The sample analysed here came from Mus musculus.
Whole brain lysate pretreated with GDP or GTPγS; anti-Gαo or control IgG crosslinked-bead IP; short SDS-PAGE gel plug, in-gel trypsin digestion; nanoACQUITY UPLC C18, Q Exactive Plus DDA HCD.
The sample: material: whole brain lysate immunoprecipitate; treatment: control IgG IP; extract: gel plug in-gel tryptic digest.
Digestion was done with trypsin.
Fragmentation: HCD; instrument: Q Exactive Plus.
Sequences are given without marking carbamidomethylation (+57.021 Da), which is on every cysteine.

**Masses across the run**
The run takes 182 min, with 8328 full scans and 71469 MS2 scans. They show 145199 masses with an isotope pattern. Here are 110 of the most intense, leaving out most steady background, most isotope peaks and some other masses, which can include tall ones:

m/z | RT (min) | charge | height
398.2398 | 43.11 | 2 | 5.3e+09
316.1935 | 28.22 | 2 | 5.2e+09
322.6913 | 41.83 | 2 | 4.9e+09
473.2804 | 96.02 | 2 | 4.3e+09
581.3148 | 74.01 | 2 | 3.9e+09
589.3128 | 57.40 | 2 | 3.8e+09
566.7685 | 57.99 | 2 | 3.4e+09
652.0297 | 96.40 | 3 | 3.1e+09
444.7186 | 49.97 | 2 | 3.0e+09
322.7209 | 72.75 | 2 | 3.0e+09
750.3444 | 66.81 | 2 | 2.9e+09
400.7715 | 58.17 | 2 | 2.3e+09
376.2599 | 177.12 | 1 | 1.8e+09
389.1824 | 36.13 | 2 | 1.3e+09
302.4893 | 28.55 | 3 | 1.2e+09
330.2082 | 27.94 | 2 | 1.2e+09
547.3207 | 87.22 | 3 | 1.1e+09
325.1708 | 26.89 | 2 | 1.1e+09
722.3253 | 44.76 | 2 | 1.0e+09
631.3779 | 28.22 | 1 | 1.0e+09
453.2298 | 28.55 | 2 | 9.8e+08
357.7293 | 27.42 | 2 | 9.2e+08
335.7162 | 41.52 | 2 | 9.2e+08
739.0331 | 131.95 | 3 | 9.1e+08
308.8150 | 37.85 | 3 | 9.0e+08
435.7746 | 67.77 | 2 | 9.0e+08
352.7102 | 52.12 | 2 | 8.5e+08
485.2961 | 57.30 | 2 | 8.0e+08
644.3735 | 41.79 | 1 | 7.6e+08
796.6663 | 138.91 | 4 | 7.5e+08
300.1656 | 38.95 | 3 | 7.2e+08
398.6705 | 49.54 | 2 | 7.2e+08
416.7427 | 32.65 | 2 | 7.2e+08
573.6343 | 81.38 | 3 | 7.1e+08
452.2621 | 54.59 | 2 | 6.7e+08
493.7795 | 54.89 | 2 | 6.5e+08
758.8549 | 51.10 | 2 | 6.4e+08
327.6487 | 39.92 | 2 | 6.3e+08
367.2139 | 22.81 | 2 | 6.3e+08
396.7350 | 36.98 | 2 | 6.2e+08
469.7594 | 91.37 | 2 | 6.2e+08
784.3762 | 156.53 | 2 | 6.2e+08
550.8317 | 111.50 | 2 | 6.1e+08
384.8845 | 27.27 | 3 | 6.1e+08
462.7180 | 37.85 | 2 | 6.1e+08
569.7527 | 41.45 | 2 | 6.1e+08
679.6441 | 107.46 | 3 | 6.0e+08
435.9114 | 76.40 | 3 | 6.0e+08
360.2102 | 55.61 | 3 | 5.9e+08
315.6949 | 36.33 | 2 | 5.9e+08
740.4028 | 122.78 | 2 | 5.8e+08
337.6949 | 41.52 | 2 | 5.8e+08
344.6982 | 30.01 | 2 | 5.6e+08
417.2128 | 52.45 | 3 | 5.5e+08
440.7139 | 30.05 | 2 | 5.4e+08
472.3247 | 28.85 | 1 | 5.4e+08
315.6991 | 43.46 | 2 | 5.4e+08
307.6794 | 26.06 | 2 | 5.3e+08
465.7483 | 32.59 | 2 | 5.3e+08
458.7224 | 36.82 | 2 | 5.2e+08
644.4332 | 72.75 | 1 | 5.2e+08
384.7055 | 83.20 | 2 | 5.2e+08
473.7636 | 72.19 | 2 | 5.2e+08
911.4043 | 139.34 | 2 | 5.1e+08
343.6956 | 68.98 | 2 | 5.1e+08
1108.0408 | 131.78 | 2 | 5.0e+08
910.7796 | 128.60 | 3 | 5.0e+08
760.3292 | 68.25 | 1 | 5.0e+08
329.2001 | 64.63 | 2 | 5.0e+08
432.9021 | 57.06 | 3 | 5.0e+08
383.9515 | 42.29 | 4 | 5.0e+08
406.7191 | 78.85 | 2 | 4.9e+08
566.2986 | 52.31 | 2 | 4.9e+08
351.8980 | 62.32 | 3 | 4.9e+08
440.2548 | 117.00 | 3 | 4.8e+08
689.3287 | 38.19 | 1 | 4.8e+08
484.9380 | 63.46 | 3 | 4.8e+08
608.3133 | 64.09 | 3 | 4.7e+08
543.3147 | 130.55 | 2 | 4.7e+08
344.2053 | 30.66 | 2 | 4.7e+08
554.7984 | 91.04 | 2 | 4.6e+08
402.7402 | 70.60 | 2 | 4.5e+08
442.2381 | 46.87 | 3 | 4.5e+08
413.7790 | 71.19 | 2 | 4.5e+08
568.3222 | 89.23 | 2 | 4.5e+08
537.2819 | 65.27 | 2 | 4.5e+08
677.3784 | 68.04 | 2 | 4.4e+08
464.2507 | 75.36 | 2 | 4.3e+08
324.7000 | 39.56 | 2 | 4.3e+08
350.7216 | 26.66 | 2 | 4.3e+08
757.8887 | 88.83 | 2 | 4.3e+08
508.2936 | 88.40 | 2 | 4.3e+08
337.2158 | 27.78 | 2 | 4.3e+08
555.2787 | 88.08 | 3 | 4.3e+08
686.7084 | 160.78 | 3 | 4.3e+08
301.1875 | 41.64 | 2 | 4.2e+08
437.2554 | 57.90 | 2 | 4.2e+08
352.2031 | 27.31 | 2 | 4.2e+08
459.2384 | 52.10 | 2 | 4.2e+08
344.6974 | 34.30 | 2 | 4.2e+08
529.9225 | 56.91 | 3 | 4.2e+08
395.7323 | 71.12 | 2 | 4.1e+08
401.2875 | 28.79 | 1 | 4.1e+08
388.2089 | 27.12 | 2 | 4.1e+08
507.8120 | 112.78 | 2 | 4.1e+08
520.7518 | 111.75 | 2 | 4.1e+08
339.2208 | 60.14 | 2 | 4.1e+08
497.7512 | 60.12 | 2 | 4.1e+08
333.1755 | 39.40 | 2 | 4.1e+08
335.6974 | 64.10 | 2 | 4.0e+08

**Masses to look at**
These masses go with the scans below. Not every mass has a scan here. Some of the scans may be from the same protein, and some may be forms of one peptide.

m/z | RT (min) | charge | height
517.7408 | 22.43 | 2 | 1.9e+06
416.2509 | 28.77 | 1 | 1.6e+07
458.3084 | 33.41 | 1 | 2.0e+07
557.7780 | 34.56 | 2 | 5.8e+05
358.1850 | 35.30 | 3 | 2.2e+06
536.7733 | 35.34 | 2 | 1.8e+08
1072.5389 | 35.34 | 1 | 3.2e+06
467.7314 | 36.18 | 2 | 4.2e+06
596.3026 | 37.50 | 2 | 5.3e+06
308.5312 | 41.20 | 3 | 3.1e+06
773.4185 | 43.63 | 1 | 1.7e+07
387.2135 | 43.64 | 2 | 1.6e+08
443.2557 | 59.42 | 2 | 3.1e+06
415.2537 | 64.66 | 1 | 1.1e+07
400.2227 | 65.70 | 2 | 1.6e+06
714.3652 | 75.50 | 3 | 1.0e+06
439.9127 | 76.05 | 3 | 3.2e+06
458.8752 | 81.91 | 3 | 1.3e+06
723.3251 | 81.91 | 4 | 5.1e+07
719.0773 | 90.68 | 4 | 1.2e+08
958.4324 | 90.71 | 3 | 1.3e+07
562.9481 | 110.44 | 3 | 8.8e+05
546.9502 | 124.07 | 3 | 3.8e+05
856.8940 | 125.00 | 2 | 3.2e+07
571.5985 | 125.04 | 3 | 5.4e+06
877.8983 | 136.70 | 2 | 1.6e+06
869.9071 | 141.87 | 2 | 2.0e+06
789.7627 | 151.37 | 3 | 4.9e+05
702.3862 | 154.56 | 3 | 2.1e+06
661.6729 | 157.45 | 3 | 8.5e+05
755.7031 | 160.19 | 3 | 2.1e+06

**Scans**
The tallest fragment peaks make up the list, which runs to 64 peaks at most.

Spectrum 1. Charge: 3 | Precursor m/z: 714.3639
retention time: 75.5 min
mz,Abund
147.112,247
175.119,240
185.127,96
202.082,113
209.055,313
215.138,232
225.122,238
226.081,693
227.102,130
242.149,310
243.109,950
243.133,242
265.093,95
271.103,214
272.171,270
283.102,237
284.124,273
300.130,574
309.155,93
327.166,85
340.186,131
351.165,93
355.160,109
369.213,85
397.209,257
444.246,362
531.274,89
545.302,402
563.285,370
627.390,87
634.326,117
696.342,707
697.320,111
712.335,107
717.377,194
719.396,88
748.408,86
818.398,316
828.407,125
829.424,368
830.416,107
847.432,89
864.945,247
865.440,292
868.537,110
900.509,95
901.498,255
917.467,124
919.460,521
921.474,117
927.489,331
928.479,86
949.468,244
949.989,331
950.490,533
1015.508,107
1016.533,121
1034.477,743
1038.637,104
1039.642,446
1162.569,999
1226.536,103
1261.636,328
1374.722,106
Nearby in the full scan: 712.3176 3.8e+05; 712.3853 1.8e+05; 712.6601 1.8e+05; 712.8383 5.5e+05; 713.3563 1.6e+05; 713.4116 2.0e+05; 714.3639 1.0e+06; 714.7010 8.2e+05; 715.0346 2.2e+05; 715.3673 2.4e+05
Proposed peptide: NQGLAGPELVKDTGTDTTAPR (confidence 99%)
Interpreted peaks:
175.119 y1+
272.171 y2+
545.302 y5+
818.398 y8+
919.460 y9+
1034.477 y10+
1162.569 y11+
1261.636 y12+
1374.722 y13+
829.424 y16++
864.945 y17++
921.474 y18++
949.989 y19++
243.109 b2+
300.130 b3+
226.081 b2-NH3+
283.102 b3-NH3+
185.127 int(LA)
215.138 int(EL-CO)
225.122 int(EL-H2O)
227.102 int(PE)
242.149 int(GLA)
243.133 int(EL)
284.124 int(GPE)
340.186 int(PEL)
355.160 int(AGPE)
397.209 int(GPEL)
444.246 int(VKDT)
865.440 y17++ isotope
950.490 y19++ isotope

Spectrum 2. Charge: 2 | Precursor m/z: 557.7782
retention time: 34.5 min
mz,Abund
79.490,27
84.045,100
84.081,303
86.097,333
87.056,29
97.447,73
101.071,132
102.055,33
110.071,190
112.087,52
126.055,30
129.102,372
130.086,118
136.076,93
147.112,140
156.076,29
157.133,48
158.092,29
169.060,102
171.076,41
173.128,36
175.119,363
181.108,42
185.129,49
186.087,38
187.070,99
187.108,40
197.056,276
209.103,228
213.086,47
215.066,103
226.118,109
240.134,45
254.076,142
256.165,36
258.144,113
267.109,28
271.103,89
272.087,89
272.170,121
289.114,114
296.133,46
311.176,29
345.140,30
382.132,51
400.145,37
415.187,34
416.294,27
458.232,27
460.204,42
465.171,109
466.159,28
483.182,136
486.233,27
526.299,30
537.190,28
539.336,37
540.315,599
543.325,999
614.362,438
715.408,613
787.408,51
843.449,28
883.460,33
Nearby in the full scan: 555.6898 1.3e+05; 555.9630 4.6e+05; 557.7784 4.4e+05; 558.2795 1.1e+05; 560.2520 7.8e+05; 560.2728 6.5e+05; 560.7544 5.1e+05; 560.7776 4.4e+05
Proposed peptide: [Acetyl]-DGGQTAPASIR (confidence 55%)
Interpreted peaks:
175.119 y1+
543.325 y5+
614.362 y6+
715.408 y7+
215.066 b2+
272.087 b3+
400.145 b4+
158.092 y1-NH3+
526.299 y5-NH3+
883.460 y9-NH3+
197.056 b2-H2O+
254.076 b3-H2O+
382.132 b4-H2O+
483.182 b5-H2O+
187.070 a2+
186.087 int(GQ)
240.134 int(APA)
84.045 immonium Q-NH3
86.097 immonium L/I
101.071 immonium Q
112.087 immonium R-NH3

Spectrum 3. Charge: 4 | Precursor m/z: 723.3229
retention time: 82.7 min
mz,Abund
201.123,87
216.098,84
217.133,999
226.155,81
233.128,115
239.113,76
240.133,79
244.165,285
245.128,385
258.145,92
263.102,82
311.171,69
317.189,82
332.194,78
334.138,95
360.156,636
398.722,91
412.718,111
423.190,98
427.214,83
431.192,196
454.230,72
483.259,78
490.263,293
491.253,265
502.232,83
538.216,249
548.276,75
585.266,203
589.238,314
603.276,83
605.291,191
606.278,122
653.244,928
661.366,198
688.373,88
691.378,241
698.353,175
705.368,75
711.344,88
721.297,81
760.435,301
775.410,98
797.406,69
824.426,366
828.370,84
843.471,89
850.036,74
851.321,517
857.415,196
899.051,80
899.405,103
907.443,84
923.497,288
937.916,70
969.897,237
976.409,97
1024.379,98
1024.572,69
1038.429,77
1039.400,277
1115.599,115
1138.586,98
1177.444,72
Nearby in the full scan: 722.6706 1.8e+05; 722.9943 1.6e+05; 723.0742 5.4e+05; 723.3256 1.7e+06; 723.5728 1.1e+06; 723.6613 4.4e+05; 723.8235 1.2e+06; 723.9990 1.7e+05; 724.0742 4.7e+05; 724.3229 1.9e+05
Proposed peptide: VPFDAATLHTSTAMAAQ[Deamidated]HGM[Oxidation]DDDGTGQK (confidence 35%); else VPFDAATLHTSTAMAAQHGM[Oxidation]DDDGTGQK picked at isotope +1 (confidence 5%); else VPFDAATLHTSTAMAAQHGM[Oxidation]DDDGTGQ[Deamidated]K (confidence 5%)
Interpreted peaks (first sequence):
332.194 y3+
490.263 y5+
605.291 y6+
1039.400 y10+
969.897 y19++
1038.429 y20++
258.145 y2-NH3+

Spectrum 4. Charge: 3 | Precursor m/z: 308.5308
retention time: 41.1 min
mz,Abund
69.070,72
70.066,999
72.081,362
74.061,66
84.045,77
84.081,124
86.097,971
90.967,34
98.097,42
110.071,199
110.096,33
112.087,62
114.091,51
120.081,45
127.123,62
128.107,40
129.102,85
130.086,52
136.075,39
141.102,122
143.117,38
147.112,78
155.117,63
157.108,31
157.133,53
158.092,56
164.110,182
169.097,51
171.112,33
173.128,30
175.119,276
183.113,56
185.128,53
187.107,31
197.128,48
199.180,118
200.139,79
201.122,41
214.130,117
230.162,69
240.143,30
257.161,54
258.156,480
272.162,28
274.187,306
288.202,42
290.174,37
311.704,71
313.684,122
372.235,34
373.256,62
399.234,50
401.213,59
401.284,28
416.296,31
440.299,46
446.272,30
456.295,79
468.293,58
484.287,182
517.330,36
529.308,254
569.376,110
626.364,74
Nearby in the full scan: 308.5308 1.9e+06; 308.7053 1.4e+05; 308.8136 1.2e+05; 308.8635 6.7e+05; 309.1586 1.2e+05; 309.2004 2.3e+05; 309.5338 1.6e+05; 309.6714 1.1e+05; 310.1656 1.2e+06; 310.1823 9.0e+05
Proposed peptide: RTPIT[Dehydrated]VVR (confidence 90%)
Interpreted peaks:
175.119 y1+
274.187 y2+
373.256 y3+
456.295 y4+
569.376 y5+
258.156 b2+
468.293 b4+
157.108 y1-H2O+
158.092 y1-NH3+
257.161 y2-NH3+
240.143 b2-H2O+
230.162 a2+
440.299 a4+
155.117 int(T[Dehydrated]V-CO)
183.113 int(T[Dehydrated]V)
197.128 int(IT[Dehydrated])
70.066 immonium P
72.081 immonium V
74.061 immonium T
86.097 immonium L/I
112.087 immonium R-NH3

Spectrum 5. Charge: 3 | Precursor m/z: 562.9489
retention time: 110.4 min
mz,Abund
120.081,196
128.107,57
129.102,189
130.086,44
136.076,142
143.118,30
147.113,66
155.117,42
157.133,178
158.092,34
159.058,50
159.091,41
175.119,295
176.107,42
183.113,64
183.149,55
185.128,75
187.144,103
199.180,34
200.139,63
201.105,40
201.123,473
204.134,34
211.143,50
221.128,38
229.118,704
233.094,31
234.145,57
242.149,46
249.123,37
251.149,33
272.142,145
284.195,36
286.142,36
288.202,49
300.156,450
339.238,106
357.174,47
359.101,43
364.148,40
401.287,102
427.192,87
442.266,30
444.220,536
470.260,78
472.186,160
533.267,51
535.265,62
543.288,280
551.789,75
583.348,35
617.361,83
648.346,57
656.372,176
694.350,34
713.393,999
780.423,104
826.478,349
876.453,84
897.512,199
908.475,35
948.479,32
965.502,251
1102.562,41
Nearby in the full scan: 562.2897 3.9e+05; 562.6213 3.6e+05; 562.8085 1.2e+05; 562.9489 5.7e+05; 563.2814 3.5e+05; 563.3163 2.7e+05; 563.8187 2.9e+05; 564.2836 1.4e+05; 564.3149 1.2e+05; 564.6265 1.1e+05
Proposed peptide: [Delta:H(2)C(2)]-ICGDIHGQYTDLLR (confidence 90%)
Interpreted peaks:
175.119 y1+
288.202 y2+
401.287 y3+
617.361 y5+
780.423 y6+
908.475 y7+
965.502 y8+
1102.562 y9+
551.789 y9++
694.350 y12++
472.186 b4+
158.092 y1-NH3+
948.479 y8-NH3+
272.142 a2+
136.076 immonium Y

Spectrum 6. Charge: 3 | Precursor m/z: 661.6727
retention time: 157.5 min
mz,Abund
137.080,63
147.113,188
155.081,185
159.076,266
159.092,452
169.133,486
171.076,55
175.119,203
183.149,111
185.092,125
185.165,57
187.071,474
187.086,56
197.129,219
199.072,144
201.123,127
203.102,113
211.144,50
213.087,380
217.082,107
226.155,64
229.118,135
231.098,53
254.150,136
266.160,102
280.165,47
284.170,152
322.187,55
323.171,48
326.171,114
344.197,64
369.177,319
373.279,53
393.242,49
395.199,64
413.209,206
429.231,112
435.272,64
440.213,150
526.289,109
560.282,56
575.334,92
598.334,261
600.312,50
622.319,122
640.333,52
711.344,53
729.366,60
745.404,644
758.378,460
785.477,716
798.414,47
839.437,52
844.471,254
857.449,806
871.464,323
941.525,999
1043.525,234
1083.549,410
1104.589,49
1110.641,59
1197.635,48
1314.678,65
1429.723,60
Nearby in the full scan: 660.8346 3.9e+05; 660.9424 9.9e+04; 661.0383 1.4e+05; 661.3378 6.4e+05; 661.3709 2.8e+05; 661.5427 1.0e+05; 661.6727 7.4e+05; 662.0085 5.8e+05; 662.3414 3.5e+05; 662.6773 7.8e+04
Proposed peptide: DALPGVDASLWPSLFEHK picked at isotope +1 (confidence 99%)
Interpreted peaks:
147.113 y1+
284.170 y2+
413.209 y3+
560.282 y4+
857.449 y7+
429.231 y7++
1043.525 y8+
622.319 y10++
1314.678 y11+
1429.723 y12+
187.071 b2+
266.160 y2-H2O+
395.199 y3-H2O+
839.437 y7-H2O+
159.076 a2+
254.150 int(PGV)
369.177 int(PGVD)
440.213 int(PGVDA)
711.344 int(PSLFEH)
159.092 immonium W

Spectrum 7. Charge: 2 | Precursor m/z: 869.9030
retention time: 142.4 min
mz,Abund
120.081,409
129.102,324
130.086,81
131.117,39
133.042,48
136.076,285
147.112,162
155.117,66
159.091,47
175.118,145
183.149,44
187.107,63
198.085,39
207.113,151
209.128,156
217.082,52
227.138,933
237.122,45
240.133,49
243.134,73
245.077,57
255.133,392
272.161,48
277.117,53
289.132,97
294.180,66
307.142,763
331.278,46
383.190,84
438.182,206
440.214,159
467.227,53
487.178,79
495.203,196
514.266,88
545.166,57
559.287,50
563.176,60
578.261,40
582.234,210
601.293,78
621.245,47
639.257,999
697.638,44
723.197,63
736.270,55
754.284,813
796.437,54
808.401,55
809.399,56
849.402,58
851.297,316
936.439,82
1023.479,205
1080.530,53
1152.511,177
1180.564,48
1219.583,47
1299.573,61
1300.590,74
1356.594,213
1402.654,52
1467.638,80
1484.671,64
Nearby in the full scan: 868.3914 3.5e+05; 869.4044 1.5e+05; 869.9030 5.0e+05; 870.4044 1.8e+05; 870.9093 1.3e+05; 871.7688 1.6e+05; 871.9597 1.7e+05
Proposed peptide: [Delta:H(2)C(2)]-EVQGFESSTFSGYFK (confidence 90%)
Interpreted peaks:
147.112 y1+
294.180 y2+
514.266 y4+
601.293 y5+
849.402 y7+
936.439 y8+
1023.479 y9+
1152.511 y10+
1299.573 y11+
1356.594 y12+
1484.671 y13+
255.133 b2+
383.190 b3+
440.214 b4+
129.102 y1-H2O+
130.086 y1-NH3+
1467.638 y13-NH3+
237.122 b2-H2O+
227.138 a2+
120.081 immonium F
136.076 immonium Y

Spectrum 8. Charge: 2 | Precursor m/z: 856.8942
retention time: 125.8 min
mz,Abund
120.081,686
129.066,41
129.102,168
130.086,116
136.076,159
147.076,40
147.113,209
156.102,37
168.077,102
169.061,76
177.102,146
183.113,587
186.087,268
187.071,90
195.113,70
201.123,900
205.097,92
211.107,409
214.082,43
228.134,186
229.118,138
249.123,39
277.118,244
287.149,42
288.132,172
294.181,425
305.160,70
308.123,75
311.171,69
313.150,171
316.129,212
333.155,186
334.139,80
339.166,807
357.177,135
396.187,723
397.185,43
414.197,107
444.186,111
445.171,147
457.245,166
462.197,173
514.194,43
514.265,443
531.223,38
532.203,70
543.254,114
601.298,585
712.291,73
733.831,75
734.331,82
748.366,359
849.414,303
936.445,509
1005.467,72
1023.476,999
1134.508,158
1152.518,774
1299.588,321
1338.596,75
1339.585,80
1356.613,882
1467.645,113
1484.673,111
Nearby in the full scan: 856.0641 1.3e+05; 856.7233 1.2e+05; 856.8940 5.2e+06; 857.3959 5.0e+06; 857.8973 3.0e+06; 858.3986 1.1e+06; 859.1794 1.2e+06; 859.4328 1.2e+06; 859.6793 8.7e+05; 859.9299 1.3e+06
Compared with scan 7, this peptide measures about 26.02 Da lighter. Recurring here: that scan's y5+, y7+, y8+, y9+, y10+, y11+, y12+ and y13+. Shifted by that mass: that scan's b2+ to 229.118, b3+ to 357.177, b4+ to 414.197.
Proposed peptide: EVQGFESSTFSGYFK (confidence 99%)
Interpreted peaks:
147.113 y1+
294.181 y2+
457.245 y3+
514.265 y4+
601.298 y5+
748.366 y6+
849.414 y7+
936.445 y8+
1023.476 y9+
1152.518 y10+
1299.588 y11+
1356.613 y12+
1484.673 y13+
229.118 b2+
357.177 b3+
414.197 b4+
129.102 y1-H2O+
130.086 y1-NH3+
1005.467 y9-H2O+
1134.508 y10-H2O+
1338.596 y12-H2O+
1339.585 y12-NH3+
1467.645 y13-NH3+
733.831 y13-H2O++
734.331 y13-NH3++
211.107 b2-H2O+
339.166 b3-H2O+
396.187 b4-H2O+
543.254 b5-H2O+
201.123 a2+
177.102 int(GF-CO)
186.087 int(QG)
205.097 int(GF)
228.134 int(VQ)
249.123 int(TF)
277.118 int(FE)
308.123 int(SGY)
316.129 int(GFE-H2O)
333.155 int(QGF)
334.139 int(GFE)
462.197 int(QGFE)
120.081 immonium F
136.076 immonium Y

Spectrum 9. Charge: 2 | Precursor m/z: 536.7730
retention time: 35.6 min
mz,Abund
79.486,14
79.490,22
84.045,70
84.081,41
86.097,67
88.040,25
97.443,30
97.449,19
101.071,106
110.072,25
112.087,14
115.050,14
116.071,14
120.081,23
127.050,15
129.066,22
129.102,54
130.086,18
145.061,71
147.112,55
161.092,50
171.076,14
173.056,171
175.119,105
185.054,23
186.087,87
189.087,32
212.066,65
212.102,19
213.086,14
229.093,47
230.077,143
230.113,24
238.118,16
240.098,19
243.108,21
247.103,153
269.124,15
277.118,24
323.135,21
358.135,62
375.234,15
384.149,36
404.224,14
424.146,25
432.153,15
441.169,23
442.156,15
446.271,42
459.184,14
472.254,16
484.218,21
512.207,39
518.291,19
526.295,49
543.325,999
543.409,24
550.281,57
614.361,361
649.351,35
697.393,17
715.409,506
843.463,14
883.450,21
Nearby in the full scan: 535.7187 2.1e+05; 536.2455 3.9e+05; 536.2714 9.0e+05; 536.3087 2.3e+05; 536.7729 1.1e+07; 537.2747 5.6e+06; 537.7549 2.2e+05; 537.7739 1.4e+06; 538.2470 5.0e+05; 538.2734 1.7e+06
Proposed peptide: DGGQTAPASIR (confidence 99%)
Interpreted peaks:
175.119 y1+
375.234 y3+
446.271 y4+
543.325 y5+
614.361 y6+
715.409 y7+
843.463 y8+
173.056 b2+
230.077 b3+
358.135 b4+
459.184 b5+
526.295 y5-NH3+
697.393 y7-H2O+
212.066 b3-H2O+
441.169 b5-H2O+
442.156 b5-NH3+
512.207 b6-H2O+
88.040 a1+
145.061 a2+
115.050 int(GG)
186.087 int(GQ)
212.102 int(QT-H2O)
230.113 int(QT)
243.108 int(GGQ)
84.045 immonium Q-NH3
86.097 immonium L/I
101.071 immonium Q
112.087 immonium R-NH3

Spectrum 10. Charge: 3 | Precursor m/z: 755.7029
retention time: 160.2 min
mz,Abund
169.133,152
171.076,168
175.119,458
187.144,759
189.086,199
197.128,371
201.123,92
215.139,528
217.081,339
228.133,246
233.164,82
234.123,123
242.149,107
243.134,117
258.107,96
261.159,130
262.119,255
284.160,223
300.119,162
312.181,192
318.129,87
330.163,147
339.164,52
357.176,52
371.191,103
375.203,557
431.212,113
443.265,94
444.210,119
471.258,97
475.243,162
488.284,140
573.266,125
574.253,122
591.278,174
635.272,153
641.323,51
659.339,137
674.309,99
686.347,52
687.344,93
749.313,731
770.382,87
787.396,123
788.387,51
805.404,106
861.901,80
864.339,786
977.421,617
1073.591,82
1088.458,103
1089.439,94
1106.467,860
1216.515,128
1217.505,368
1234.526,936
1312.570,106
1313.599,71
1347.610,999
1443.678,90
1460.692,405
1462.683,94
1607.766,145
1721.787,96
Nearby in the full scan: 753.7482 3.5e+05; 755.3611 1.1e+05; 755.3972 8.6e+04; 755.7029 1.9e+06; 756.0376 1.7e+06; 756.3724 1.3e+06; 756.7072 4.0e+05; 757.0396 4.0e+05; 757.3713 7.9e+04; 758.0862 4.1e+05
Proposed peptide: LTSELNFLLQEIDNCYHR (confidence 99%)
Interpreted peaks:
175.119 y1+
312.181 y2+
475.243 y3+
635.272 y4+
749.313 y5+
864.339 y6+
977.421 y7+
1106.467 y8+
1234.526 y9+
1347.610 y10+
674.309 y10++
1460.692 y11+
1607.766 y12+
215.139 b2+
431.212 b4+
805.404 b7+
1088.458 y8-H2O+
1089.439 y8-NH3+
1216.515 y9-H2O+
1217.505 y9-NH3+
1443.678 y11-NH3+
197.128 b2-H2O+
284.160 b3-H2O+
787.396 b7-H2O+
788.387 b7-NH3+
187.144 a2+
171.076 int(TS-H2O)
189.086 int(TS)
217.081 int(SE)
228.133 int(LN)
233.164 int(FL-CO)
234.123 int(NF-CO)
242.149 int(LQ)
243.134 int(EL)
258.107 int(QE)
261.159 int(FL)
262.119 int(NF)
300.119 int(TSE-H2O)
318.129 int(TSE)
330.163 int(SEL)
339.164 int(ELN-H2O)
357.176 int(ELN)
371.191 int(LQE)
375.203 int(LNF)
444.210 int(SELN)
488.284 int(LNFL)

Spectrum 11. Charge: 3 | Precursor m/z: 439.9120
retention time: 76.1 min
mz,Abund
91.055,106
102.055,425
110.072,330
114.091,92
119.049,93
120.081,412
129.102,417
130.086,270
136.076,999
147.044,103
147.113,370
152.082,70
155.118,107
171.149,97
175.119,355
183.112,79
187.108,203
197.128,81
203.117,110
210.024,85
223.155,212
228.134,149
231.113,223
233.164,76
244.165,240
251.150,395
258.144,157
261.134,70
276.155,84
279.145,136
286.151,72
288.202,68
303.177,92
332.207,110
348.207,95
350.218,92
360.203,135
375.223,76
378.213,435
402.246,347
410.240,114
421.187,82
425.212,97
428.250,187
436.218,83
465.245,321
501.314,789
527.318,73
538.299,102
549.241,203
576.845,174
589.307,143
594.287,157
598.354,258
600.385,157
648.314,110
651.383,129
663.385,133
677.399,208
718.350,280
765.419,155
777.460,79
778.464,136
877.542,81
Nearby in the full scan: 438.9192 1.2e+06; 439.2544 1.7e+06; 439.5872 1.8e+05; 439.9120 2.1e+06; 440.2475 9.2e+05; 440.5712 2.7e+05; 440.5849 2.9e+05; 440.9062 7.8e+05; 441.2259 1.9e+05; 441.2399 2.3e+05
Proposed peptide: [Acetyl]-HVVPNEVVVQR (confidence 65%)
Interpreted peaks:
175.119 y1+
303.177 y2+
402.246 y3+
501.314 y4+
600.385 y5+
279.145 b2+
378.213 b3+
589.307 b5+
718.350 b6+
286.151 y2-NH3+
261.134 b2-H2O+
360.203 b3-H2O+
152.082 a1+
251.150 a2+
350.218 a3+
410.240 int(VVPN)
102.055 immonium E
110.072 immonium H

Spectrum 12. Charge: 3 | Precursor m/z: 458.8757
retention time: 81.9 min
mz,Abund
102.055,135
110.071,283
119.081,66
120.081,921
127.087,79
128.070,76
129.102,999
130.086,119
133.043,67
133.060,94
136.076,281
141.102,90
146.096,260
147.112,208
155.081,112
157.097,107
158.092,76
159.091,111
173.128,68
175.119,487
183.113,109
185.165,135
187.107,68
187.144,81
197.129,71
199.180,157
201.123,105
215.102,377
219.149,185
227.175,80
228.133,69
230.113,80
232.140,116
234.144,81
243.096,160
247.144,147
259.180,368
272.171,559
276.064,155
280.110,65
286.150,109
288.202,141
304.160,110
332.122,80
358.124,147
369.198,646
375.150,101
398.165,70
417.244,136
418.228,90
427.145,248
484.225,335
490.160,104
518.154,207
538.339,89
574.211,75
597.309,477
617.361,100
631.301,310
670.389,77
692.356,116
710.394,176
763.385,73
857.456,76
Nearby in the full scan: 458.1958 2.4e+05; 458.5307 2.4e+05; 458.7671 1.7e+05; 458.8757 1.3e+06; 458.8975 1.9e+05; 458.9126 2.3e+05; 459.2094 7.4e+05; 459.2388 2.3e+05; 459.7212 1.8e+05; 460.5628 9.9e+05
Proposed peptide: [Delta:H(2)C(2)]-SEDCFILDHGR (confidence 90%)
Interpreted peaks:
175.119 y1+
232.140 y2+
369.198 y3+
484.225 y4+
597.309 y5+
710.394 y6+
857.456 y7+
243.096 b2+
358.124 b3+
518.154 b4+
158.092 y1-NH3+
215.102 a2+
490.160 a4+
102.055 immonium E
110.071 immonium H
120.081 immonium F
133.043 immonium C(cam)

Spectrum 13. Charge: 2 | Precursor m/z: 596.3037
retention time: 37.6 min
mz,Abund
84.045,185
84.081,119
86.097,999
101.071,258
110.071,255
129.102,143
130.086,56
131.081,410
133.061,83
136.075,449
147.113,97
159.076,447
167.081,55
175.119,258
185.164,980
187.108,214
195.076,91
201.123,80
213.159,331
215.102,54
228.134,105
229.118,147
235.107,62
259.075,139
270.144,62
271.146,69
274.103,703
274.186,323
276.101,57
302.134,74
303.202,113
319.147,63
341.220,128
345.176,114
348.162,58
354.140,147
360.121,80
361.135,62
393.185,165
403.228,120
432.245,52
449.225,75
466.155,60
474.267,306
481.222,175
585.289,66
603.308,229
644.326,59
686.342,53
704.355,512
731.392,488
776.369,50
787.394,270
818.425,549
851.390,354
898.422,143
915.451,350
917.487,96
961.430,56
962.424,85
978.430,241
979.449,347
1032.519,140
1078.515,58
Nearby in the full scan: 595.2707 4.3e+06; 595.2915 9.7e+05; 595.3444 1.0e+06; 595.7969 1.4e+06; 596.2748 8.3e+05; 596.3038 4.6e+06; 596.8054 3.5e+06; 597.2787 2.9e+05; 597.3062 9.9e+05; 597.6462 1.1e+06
Proposed peptide: IVQM[Oxidation]TEAEVR (confidence 99%)
Interpreted peaks:
175.119 y1+
274.186 y2+
403.228 y3+
474.267 y4+
603.308 y5+
704.355 y6+
851.390 y7+
979.449 y8+
1078.515 y9+
213.159 b2+
341.220 b3+
686.342 y6-H2O+
787.394 y7-CH4SO+
915.451 y8-CH4SO+
961.430 y8-H2O+
962.424 y8-NH3+
481.222 y8-H2O++
185.164 a2+
201.123 int(EV-CO)
228.134 int(VQ)
229.118 int(EV)
276.101 int(QM[Oxidation])
302.134 int(TEA)
84.045 immonium E-H2O
86.097 immonium L/I
101.071 immonium Q

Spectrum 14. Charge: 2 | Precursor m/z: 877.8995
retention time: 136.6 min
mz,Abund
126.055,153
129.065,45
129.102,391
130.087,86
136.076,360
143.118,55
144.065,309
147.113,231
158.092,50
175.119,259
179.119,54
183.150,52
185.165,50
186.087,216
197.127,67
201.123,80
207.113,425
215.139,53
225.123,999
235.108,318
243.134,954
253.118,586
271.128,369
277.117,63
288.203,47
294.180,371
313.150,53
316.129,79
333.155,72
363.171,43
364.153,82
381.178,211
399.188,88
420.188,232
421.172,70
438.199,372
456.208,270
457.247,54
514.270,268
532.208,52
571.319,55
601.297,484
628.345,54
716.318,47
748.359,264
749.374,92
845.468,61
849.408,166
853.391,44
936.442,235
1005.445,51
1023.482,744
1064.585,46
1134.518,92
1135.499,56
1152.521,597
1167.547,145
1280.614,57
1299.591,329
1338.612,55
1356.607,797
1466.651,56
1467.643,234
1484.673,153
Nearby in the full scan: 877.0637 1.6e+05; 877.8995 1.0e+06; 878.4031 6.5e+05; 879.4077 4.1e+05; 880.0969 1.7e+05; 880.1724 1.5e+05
Proposed peptide: [Acetyl]-EVQGFESSTFSGYFK (confidence 35%)
Interpreted peaks:
147.113 y1+
294.180 y2+
457.247 y3+
514.270 y4+
601.297 y5+
748.359 y6+
849.408 y7+
936.442 y8+
1023.482 y9+
1152.521 y10+
1299.591 y11+
1356.607 y12+
1484.673 y13+
271.128 b2+
399.188 b3+
456.208 b4+
129.102 y1-H2O+
130.087 y1-NH3+
1134.518 y10-H2O+
1135.499 y10-NH3+
1338.612 y12-H2O+
1466.651 y13-H2O+
1467.643 y13-NH3+
253.118 b2-H2O+
381.178 b3-H2O+
438.199 b4-H2O+
144.065 a1+
243.134 a2+
158.092 int(QG-CO)
186.087 int(QG)
207.113 int(FS-CO)
235.108 int(FS)
277.117 int(FE)
333.155 int(QGF)
364.153 int(FES)
421.172 int(GFES)
136.076 immonium Y

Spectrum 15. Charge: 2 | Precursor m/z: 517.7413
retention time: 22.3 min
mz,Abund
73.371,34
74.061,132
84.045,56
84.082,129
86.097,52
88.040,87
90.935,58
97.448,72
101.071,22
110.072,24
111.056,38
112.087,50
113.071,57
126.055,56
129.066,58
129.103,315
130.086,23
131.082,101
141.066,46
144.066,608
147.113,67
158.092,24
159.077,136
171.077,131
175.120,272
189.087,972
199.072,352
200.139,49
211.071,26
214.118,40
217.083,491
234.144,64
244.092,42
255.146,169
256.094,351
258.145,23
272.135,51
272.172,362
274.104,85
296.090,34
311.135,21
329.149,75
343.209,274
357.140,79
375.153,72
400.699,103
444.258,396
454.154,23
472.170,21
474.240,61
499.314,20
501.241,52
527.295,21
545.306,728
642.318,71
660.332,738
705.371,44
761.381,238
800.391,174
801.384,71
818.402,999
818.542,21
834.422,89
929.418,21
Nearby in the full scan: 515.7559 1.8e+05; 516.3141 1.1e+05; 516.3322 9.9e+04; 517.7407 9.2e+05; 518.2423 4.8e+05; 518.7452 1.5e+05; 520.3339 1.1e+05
Relative to scan 1, this peptide measures about 1106.60 Da lighter. Shared peaks include scan 1's y1+, y2+, y5+ and y8+.
Proposed peptide: DTGTDTTAPR (confidence 99%)
Interpreted peaks:
175.120 y1+
272.172 y2+
343.209 y3+
444.258 y4+
545.306 y5+
660.332 y6+
761.381 y7+
818.402 y8+
217.083 b2+
274.104 b3+
375.153 b4+
158.092 y1-NH3+
255.146 y2-NH3+
527.295 y5-H2O+
642.318 y6-H2O+
800.391 y8-H2O+
400.699 y8-H2O++
199.072 b2-H2O+
256.094 b3-H2O+
357.140 b4-H2O+
472.170 b5-H2O+
88.040 a1+
189.087 a2+
131.082 int(TG-CO)
141.066 int(TG-H2O)
159.077 int(TG)
74.061 immonium T
112.087 immonium R-NH3

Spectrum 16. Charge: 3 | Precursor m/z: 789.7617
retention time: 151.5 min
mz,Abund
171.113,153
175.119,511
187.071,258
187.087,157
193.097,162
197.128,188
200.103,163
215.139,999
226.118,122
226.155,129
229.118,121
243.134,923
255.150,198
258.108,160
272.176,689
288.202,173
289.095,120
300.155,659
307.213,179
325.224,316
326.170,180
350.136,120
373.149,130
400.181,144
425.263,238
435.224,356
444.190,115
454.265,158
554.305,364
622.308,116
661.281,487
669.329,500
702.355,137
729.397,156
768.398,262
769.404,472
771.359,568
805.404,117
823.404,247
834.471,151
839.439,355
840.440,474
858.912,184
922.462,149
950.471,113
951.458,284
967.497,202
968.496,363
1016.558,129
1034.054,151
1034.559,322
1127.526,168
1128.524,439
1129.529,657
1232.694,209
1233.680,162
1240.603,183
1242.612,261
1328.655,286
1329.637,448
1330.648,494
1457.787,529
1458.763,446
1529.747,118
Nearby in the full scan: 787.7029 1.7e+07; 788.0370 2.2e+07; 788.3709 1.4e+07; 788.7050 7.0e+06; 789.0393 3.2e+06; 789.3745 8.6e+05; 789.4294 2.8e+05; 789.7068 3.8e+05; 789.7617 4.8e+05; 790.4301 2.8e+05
Proposed peptide: WIPTSNPLPQPFKEQLAIMR picked at isotope +1 (confidence 80%)
Interpreted peaks:
175.119 y1+
1232.694 y10+
1457.787 y12+
729.397 y12++
834.471 y14++
1034.054 y18++
272.176 a2+
1034.559 y18++ isotope

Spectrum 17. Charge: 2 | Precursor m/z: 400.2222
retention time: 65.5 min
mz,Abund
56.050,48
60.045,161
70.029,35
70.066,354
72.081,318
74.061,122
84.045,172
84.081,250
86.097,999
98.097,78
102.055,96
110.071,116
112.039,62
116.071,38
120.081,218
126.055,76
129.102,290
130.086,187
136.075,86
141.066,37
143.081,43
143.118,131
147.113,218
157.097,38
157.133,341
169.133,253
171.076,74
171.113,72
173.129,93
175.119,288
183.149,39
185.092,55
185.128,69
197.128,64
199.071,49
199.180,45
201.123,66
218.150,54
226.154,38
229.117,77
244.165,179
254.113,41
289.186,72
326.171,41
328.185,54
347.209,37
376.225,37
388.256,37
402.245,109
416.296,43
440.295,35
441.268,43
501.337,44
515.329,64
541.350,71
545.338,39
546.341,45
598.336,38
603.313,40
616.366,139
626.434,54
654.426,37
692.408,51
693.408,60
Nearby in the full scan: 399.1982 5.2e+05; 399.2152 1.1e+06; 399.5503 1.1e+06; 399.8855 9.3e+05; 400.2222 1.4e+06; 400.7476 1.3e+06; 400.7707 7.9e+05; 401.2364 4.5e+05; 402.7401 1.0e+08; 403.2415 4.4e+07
Proposed peptide: [Delta:H(2)C(2)]-AVEVMPK (confidence 45%)
Interpreted peaks:
147.113 y1+
244.165 y2+
603.313 y5+
197.128 b2+
326.171 b3+
129.102 y1-H2O+
130.086 y1-NH3+
226.154 y2-H2O+
169.133 a2+
328.185 int(VEV)
70.066 immonium P
72.081 immonium V
84.045 immonium E-H2O
84.081 immonium K-NH3
102.055 immonium E

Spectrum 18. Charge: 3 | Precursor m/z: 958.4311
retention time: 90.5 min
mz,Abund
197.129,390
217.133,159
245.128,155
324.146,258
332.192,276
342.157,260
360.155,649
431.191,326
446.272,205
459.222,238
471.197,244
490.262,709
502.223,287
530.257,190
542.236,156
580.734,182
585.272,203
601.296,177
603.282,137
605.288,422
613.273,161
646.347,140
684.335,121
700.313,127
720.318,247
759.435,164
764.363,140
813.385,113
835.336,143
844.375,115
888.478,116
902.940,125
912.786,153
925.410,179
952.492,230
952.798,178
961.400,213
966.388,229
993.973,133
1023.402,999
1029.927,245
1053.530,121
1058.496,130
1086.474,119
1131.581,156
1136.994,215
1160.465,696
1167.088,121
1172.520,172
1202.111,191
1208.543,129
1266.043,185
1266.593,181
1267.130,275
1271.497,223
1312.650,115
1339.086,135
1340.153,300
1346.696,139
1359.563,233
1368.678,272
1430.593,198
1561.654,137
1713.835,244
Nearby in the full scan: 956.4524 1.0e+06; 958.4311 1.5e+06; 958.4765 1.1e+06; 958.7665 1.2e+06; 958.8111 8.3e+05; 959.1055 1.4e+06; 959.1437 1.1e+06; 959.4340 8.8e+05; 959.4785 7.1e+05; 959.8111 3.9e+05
Proposed peptide: VPFDAATLHTSTAMAAQHGMDDDGTGQK (confidence 99%)
Interpreted peaks:
332.192 y3+
490.262 y5+
605.288 y6+
720.318 y7+
835.336 y8+
966.388 y9+
1023.402 y10+
1160.465 y11+
580.734 y11++
1359.563 y13+
1430.593 y14+
1561.654 y15+
961.400 y19++
1029.927 y20++
1086.474 y21++
1136.994 y22++
1172.520 y23++
1339.086 y26++
925.410 y27+++
197.129 b2+
459.222 b4+
530.257 b5+
601.296 b6+
952.492 b9+
1053.530 b10+
1312.650 b13+
1713.835 b17+
1271.497 y12-NH3+
684.335 b7-H2O+
217.133 int(PF-CO)
245.128 int(PF)
360.155 int(PFD)
431.191 int(PFDA)

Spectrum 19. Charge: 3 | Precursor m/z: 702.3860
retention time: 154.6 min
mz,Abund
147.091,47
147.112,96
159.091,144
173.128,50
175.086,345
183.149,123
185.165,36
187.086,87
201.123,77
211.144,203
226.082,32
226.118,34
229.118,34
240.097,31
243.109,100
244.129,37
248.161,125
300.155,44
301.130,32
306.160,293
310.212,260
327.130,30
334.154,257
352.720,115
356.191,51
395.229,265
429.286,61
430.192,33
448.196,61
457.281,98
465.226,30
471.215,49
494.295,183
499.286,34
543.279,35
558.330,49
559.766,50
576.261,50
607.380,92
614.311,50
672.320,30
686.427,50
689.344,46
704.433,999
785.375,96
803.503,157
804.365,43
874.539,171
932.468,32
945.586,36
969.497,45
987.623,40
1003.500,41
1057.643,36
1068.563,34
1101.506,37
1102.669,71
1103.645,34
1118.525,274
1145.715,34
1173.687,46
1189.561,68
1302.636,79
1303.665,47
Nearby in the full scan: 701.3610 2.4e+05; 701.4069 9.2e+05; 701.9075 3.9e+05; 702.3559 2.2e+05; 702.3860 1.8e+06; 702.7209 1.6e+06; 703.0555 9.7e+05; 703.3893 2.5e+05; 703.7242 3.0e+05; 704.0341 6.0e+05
Proposed peptide: FWNQLDKADIAVPLVFTK (confidence 99%)
Interpreted peaks:
147.112 y1+
248.161 y2+
395.229 y3+
494.295 y4+
607.380 y5+
704.433 y6+
352.720 y6++
803.503 y7+
874.539 y8+
987.623 y9+
1173.687 y11+
334.154 b2+
448.196 b3+
576.261 b4+
689.344 b5+
804.365 b6+
932.468 b7+
1003.500 b8+
1118.525 b9+
559.766 b9++
1302.636 b11+
686.427 y6-H2O+
672.320 b5-NH3+
1101.506 b9-NH3+
306.160 a2+
183.149 int(PL-CO)
201.123 int(LD-CO)
211.144 int(PL)
229.118 int(LD)
243.109 int(NQ)
244.129 int(DK)
300.155 int(ADI)
301.130 int(WN)
310.212 int(VPL)
356.191 int(NQL)
430.192 int(DKAD)
457.281 int(PLVF)
558.330 int(PLVFT)
159.091 immonium W

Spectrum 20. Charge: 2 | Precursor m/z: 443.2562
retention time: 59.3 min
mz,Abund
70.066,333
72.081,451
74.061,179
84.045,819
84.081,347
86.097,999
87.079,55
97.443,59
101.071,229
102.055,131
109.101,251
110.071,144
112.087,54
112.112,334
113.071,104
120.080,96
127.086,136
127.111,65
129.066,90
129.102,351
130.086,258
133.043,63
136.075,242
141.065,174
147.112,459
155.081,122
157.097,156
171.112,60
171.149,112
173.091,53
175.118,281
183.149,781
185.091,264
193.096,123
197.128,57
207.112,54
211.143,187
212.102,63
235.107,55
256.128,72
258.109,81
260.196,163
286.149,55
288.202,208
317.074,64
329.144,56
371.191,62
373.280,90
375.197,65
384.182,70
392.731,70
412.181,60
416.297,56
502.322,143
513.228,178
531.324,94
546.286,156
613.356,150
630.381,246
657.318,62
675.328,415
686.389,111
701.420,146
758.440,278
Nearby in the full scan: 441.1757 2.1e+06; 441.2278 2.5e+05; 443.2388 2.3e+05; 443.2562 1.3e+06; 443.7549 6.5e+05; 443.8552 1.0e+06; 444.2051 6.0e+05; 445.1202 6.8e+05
Proposed peptide: [Delta:H(2)C(2)]-TGAQELLK (confidence 85%)
Interpreted peaks:
147.112 y1+
260.196 y2+
373.280 y3+
502.322 y4+
630.381 y5+
701.420 y6+
758.440 y7+
185.091 b2+
256.128 b3+
384.182 b4+
513.228 b5+
129.102 y1-H2O+
130.086 y1-NH3+
613.356 y5-NH3+
157.097 a2+
329.144 int(AQE)
371.191 int(QEL)
74.061 immonium T
84.045 immonium E-H2O
84.081 immonium K-NH3
86.097 immonium L/I
101.071 immonium Q
102.055 immonium E

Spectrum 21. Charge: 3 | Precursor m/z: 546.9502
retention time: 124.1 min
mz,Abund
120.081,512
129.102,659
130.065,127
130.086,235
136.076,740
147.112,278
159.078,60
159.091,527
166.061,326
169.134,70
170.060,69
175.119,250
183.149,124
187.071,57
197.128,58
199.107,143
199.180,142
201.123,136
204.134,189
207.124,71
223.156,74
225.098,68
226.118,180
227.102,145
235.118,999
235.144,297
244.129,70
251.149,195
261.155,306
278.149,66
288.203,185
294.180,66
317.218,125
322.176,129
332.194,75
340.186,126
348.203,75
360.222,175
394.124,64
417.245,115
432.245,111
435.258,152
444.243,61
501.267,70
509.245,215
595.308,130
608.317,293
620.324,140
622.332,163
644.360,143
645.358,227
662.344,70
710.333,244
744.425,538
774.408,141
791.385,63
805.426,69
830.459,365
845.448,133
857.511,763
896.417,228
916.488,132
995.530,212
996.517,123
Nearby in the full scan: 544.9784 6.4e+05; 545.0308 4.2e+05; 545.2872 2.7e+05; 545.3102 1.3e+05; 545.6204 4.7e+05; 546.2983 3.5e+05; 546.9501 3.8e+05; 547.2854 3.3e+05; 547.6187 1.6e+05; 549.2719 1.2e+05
Proposed peptide: KSLDISVWDYDIGK (confidence 99%)
Interpreted peaks:
147.112 y1+
204.134 y2+
317.218 y3+
432.245 y4+
595.308 y5+
710.333 y6+
896.417 y7+
444.243 b4+
644.360 b6+
129.102 y1-H2O+
130.086 y1-NH3+
199.107 b2-NH3+
394.124 int(DYD)
136.076 immonium Y
159.091 immonium W

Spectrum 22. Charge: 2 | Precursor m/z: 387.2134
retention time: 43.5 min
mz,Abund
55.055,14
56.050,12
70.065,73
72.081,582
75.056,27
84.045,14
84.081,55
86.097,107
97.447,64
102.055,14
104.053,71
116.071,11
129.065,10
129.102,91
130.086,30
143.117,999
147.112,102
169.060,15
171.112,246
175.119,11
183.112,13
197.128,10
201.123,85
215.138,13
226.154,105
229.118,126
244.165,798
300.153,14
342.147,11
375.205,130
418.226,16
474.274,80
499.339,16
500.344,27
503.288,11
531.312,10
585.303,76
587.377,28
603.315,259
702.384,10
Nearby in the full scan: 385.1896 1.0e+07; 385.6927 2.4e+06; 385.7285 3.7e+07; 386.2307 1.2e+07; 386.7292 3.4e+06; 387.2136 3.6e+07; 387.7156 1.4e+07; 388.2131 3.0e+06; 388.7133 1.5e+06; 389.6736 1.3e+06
Proposed peptide: AVEVMPK (confidence 99%)
Interpreted peaks:
147.112 y1+
244.165 y2+
375.205 y3+
474.274 y4+
603.315 y5+
702.384 y6+
171.112 b2+
300.153 b3+
129.102 y1-H2O+
130.086 y1-NH3+
226.154 y2-H2O+
585.303 y5-H2O+
143.117 a2+
201.123 int(VE-CO)
229.118 int(VE)
70.065 immonium P
72.081 immonium V
84.045 immonium E-H2O
84.081 immonium K-NH3
102.055 immonium E
104.053 immonium M

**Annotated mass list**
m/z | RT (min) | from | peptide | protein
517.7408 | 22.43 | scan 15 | DTGTDTTAPR | Map6
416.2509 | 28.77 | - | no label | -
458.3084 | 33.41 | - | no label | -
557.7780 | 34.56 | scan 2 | [Acetyl]-DGGQTAPASIR (uncertain) | Gsn, if the peptide is right
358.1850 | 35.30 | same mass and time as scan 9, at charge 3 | DGGQTAPASIR | Gsn
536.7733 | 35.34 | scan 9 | DGGQTAPASIR | Gsn
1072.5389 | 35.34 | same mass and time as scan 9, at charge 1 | DGGQTAPASIR | Gsn
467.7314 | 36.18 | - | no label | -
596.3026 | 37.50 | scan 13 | IVQM[Oxidation]TEAEVR | Ppp1cb
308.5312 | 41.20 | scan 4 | RTPIT[Dehydrated]VVR | Gsn
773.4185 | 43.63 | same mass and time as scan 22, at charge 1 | AVEVMPK | Gsn
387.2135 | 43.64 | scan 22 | AVEVMPK | Gsn
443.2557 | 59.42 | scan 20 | [Delta:H(2)C(2)]-TGAQELLK | Gsn
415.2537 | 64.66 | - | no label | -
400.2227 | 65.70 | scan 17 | [Delta:H(2)C(2)]-AVEVMPK (only a guess) | Gsn, if the peptide is right
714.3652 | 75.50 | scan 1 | NQGLAGPELVKDTGTDTTAPR | Map6
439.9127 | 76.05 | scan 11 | [Acetyl]-HVVPNEVVVQR (uncertain) | Gsn, if the peptide is right
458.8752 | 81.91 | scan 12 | [Delta:H(2)C(2)]-SEDCFILDHGR | Gsn
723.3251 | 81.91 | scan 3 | VPFDAATLHTSTAMAAQ[Deamidated]HGM[Oxidation]DDDGTGQK (only a guess) | Gsn, if the peptide is right
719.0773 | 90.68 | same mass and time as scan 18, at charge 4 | VPFDAATLHTSTAMAAQHGMDDDGTGQK | Gsn
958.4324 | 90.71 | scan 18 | VPFDAATLHTSTAMAAQHGMDDDGTGQK | Gsn
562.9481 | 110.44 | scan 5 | [Delta:H(2)C(2)]-ICGDIHGQYTDLLR | Ppp1cb
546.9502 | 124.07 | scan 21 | KSLDISVWDYDIGK | Rph3a
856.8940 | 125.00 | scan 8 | EVQGFESSTFSGYFK | Gsn
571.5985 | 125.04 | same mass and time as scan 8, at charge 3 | EVQGFESSTFSGYFK | Gsn
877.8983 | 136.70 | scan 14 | [Acetyl]-EVQGFESSTFSGYFK (only a guess) | Gsn, if the peptide is right
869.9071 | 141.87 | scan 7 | [Delta:H(2)C(2)]-EVQGFESSTFSGYFK | Gsn
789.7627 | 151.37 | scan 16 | WIPTSNPLPQPFKEQLAIMR picked at isotope +1 (uncertain) | Panx2, if the peptide is right
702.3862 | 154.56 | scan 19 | FWNQLDKADIAVPLVFTK | Map6
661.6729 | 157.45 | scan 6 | DALPGVDASLWPSLFEHK picked at isotope +1 | Panx2
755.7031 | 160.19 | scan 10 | LTSELNFLLQEIDNCYHR | Panx2

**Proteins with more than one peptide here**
- Scans 1, 15 and 19: 3 peptides of Microtubule-associated protein 6 (Map6, Q7TSJ2). These scans cover residues 15-32 and 762-782 of its 906 residues.
- Scans 4, 7, 8, 9, 12, 18, 20 and 22: 7 peptides of Gelsolin (Gsn, P13020). These scans cover residues 146-160, 326-336, 418-445, 552-562, 576-582, 614-621 and 739-746 of its 780 residues. Scans 2, 3, 11, 14 and 17 may belong here too.
- Scans 5 and 13: 2 peptides of Serine/threonine-protein phosphatase PP1-beta catalytic subunit (Ppp1cb, P62141). These scans cover residues 26-35 and 60-73 of its 327 residues.
- Scans 6 and 10: 2 peptides of Pannexin-2 (Panx2, Q6IMP4). These scans cover residues 105-122 and 150-167 of its 677 residues. Scan 16 may belong here too.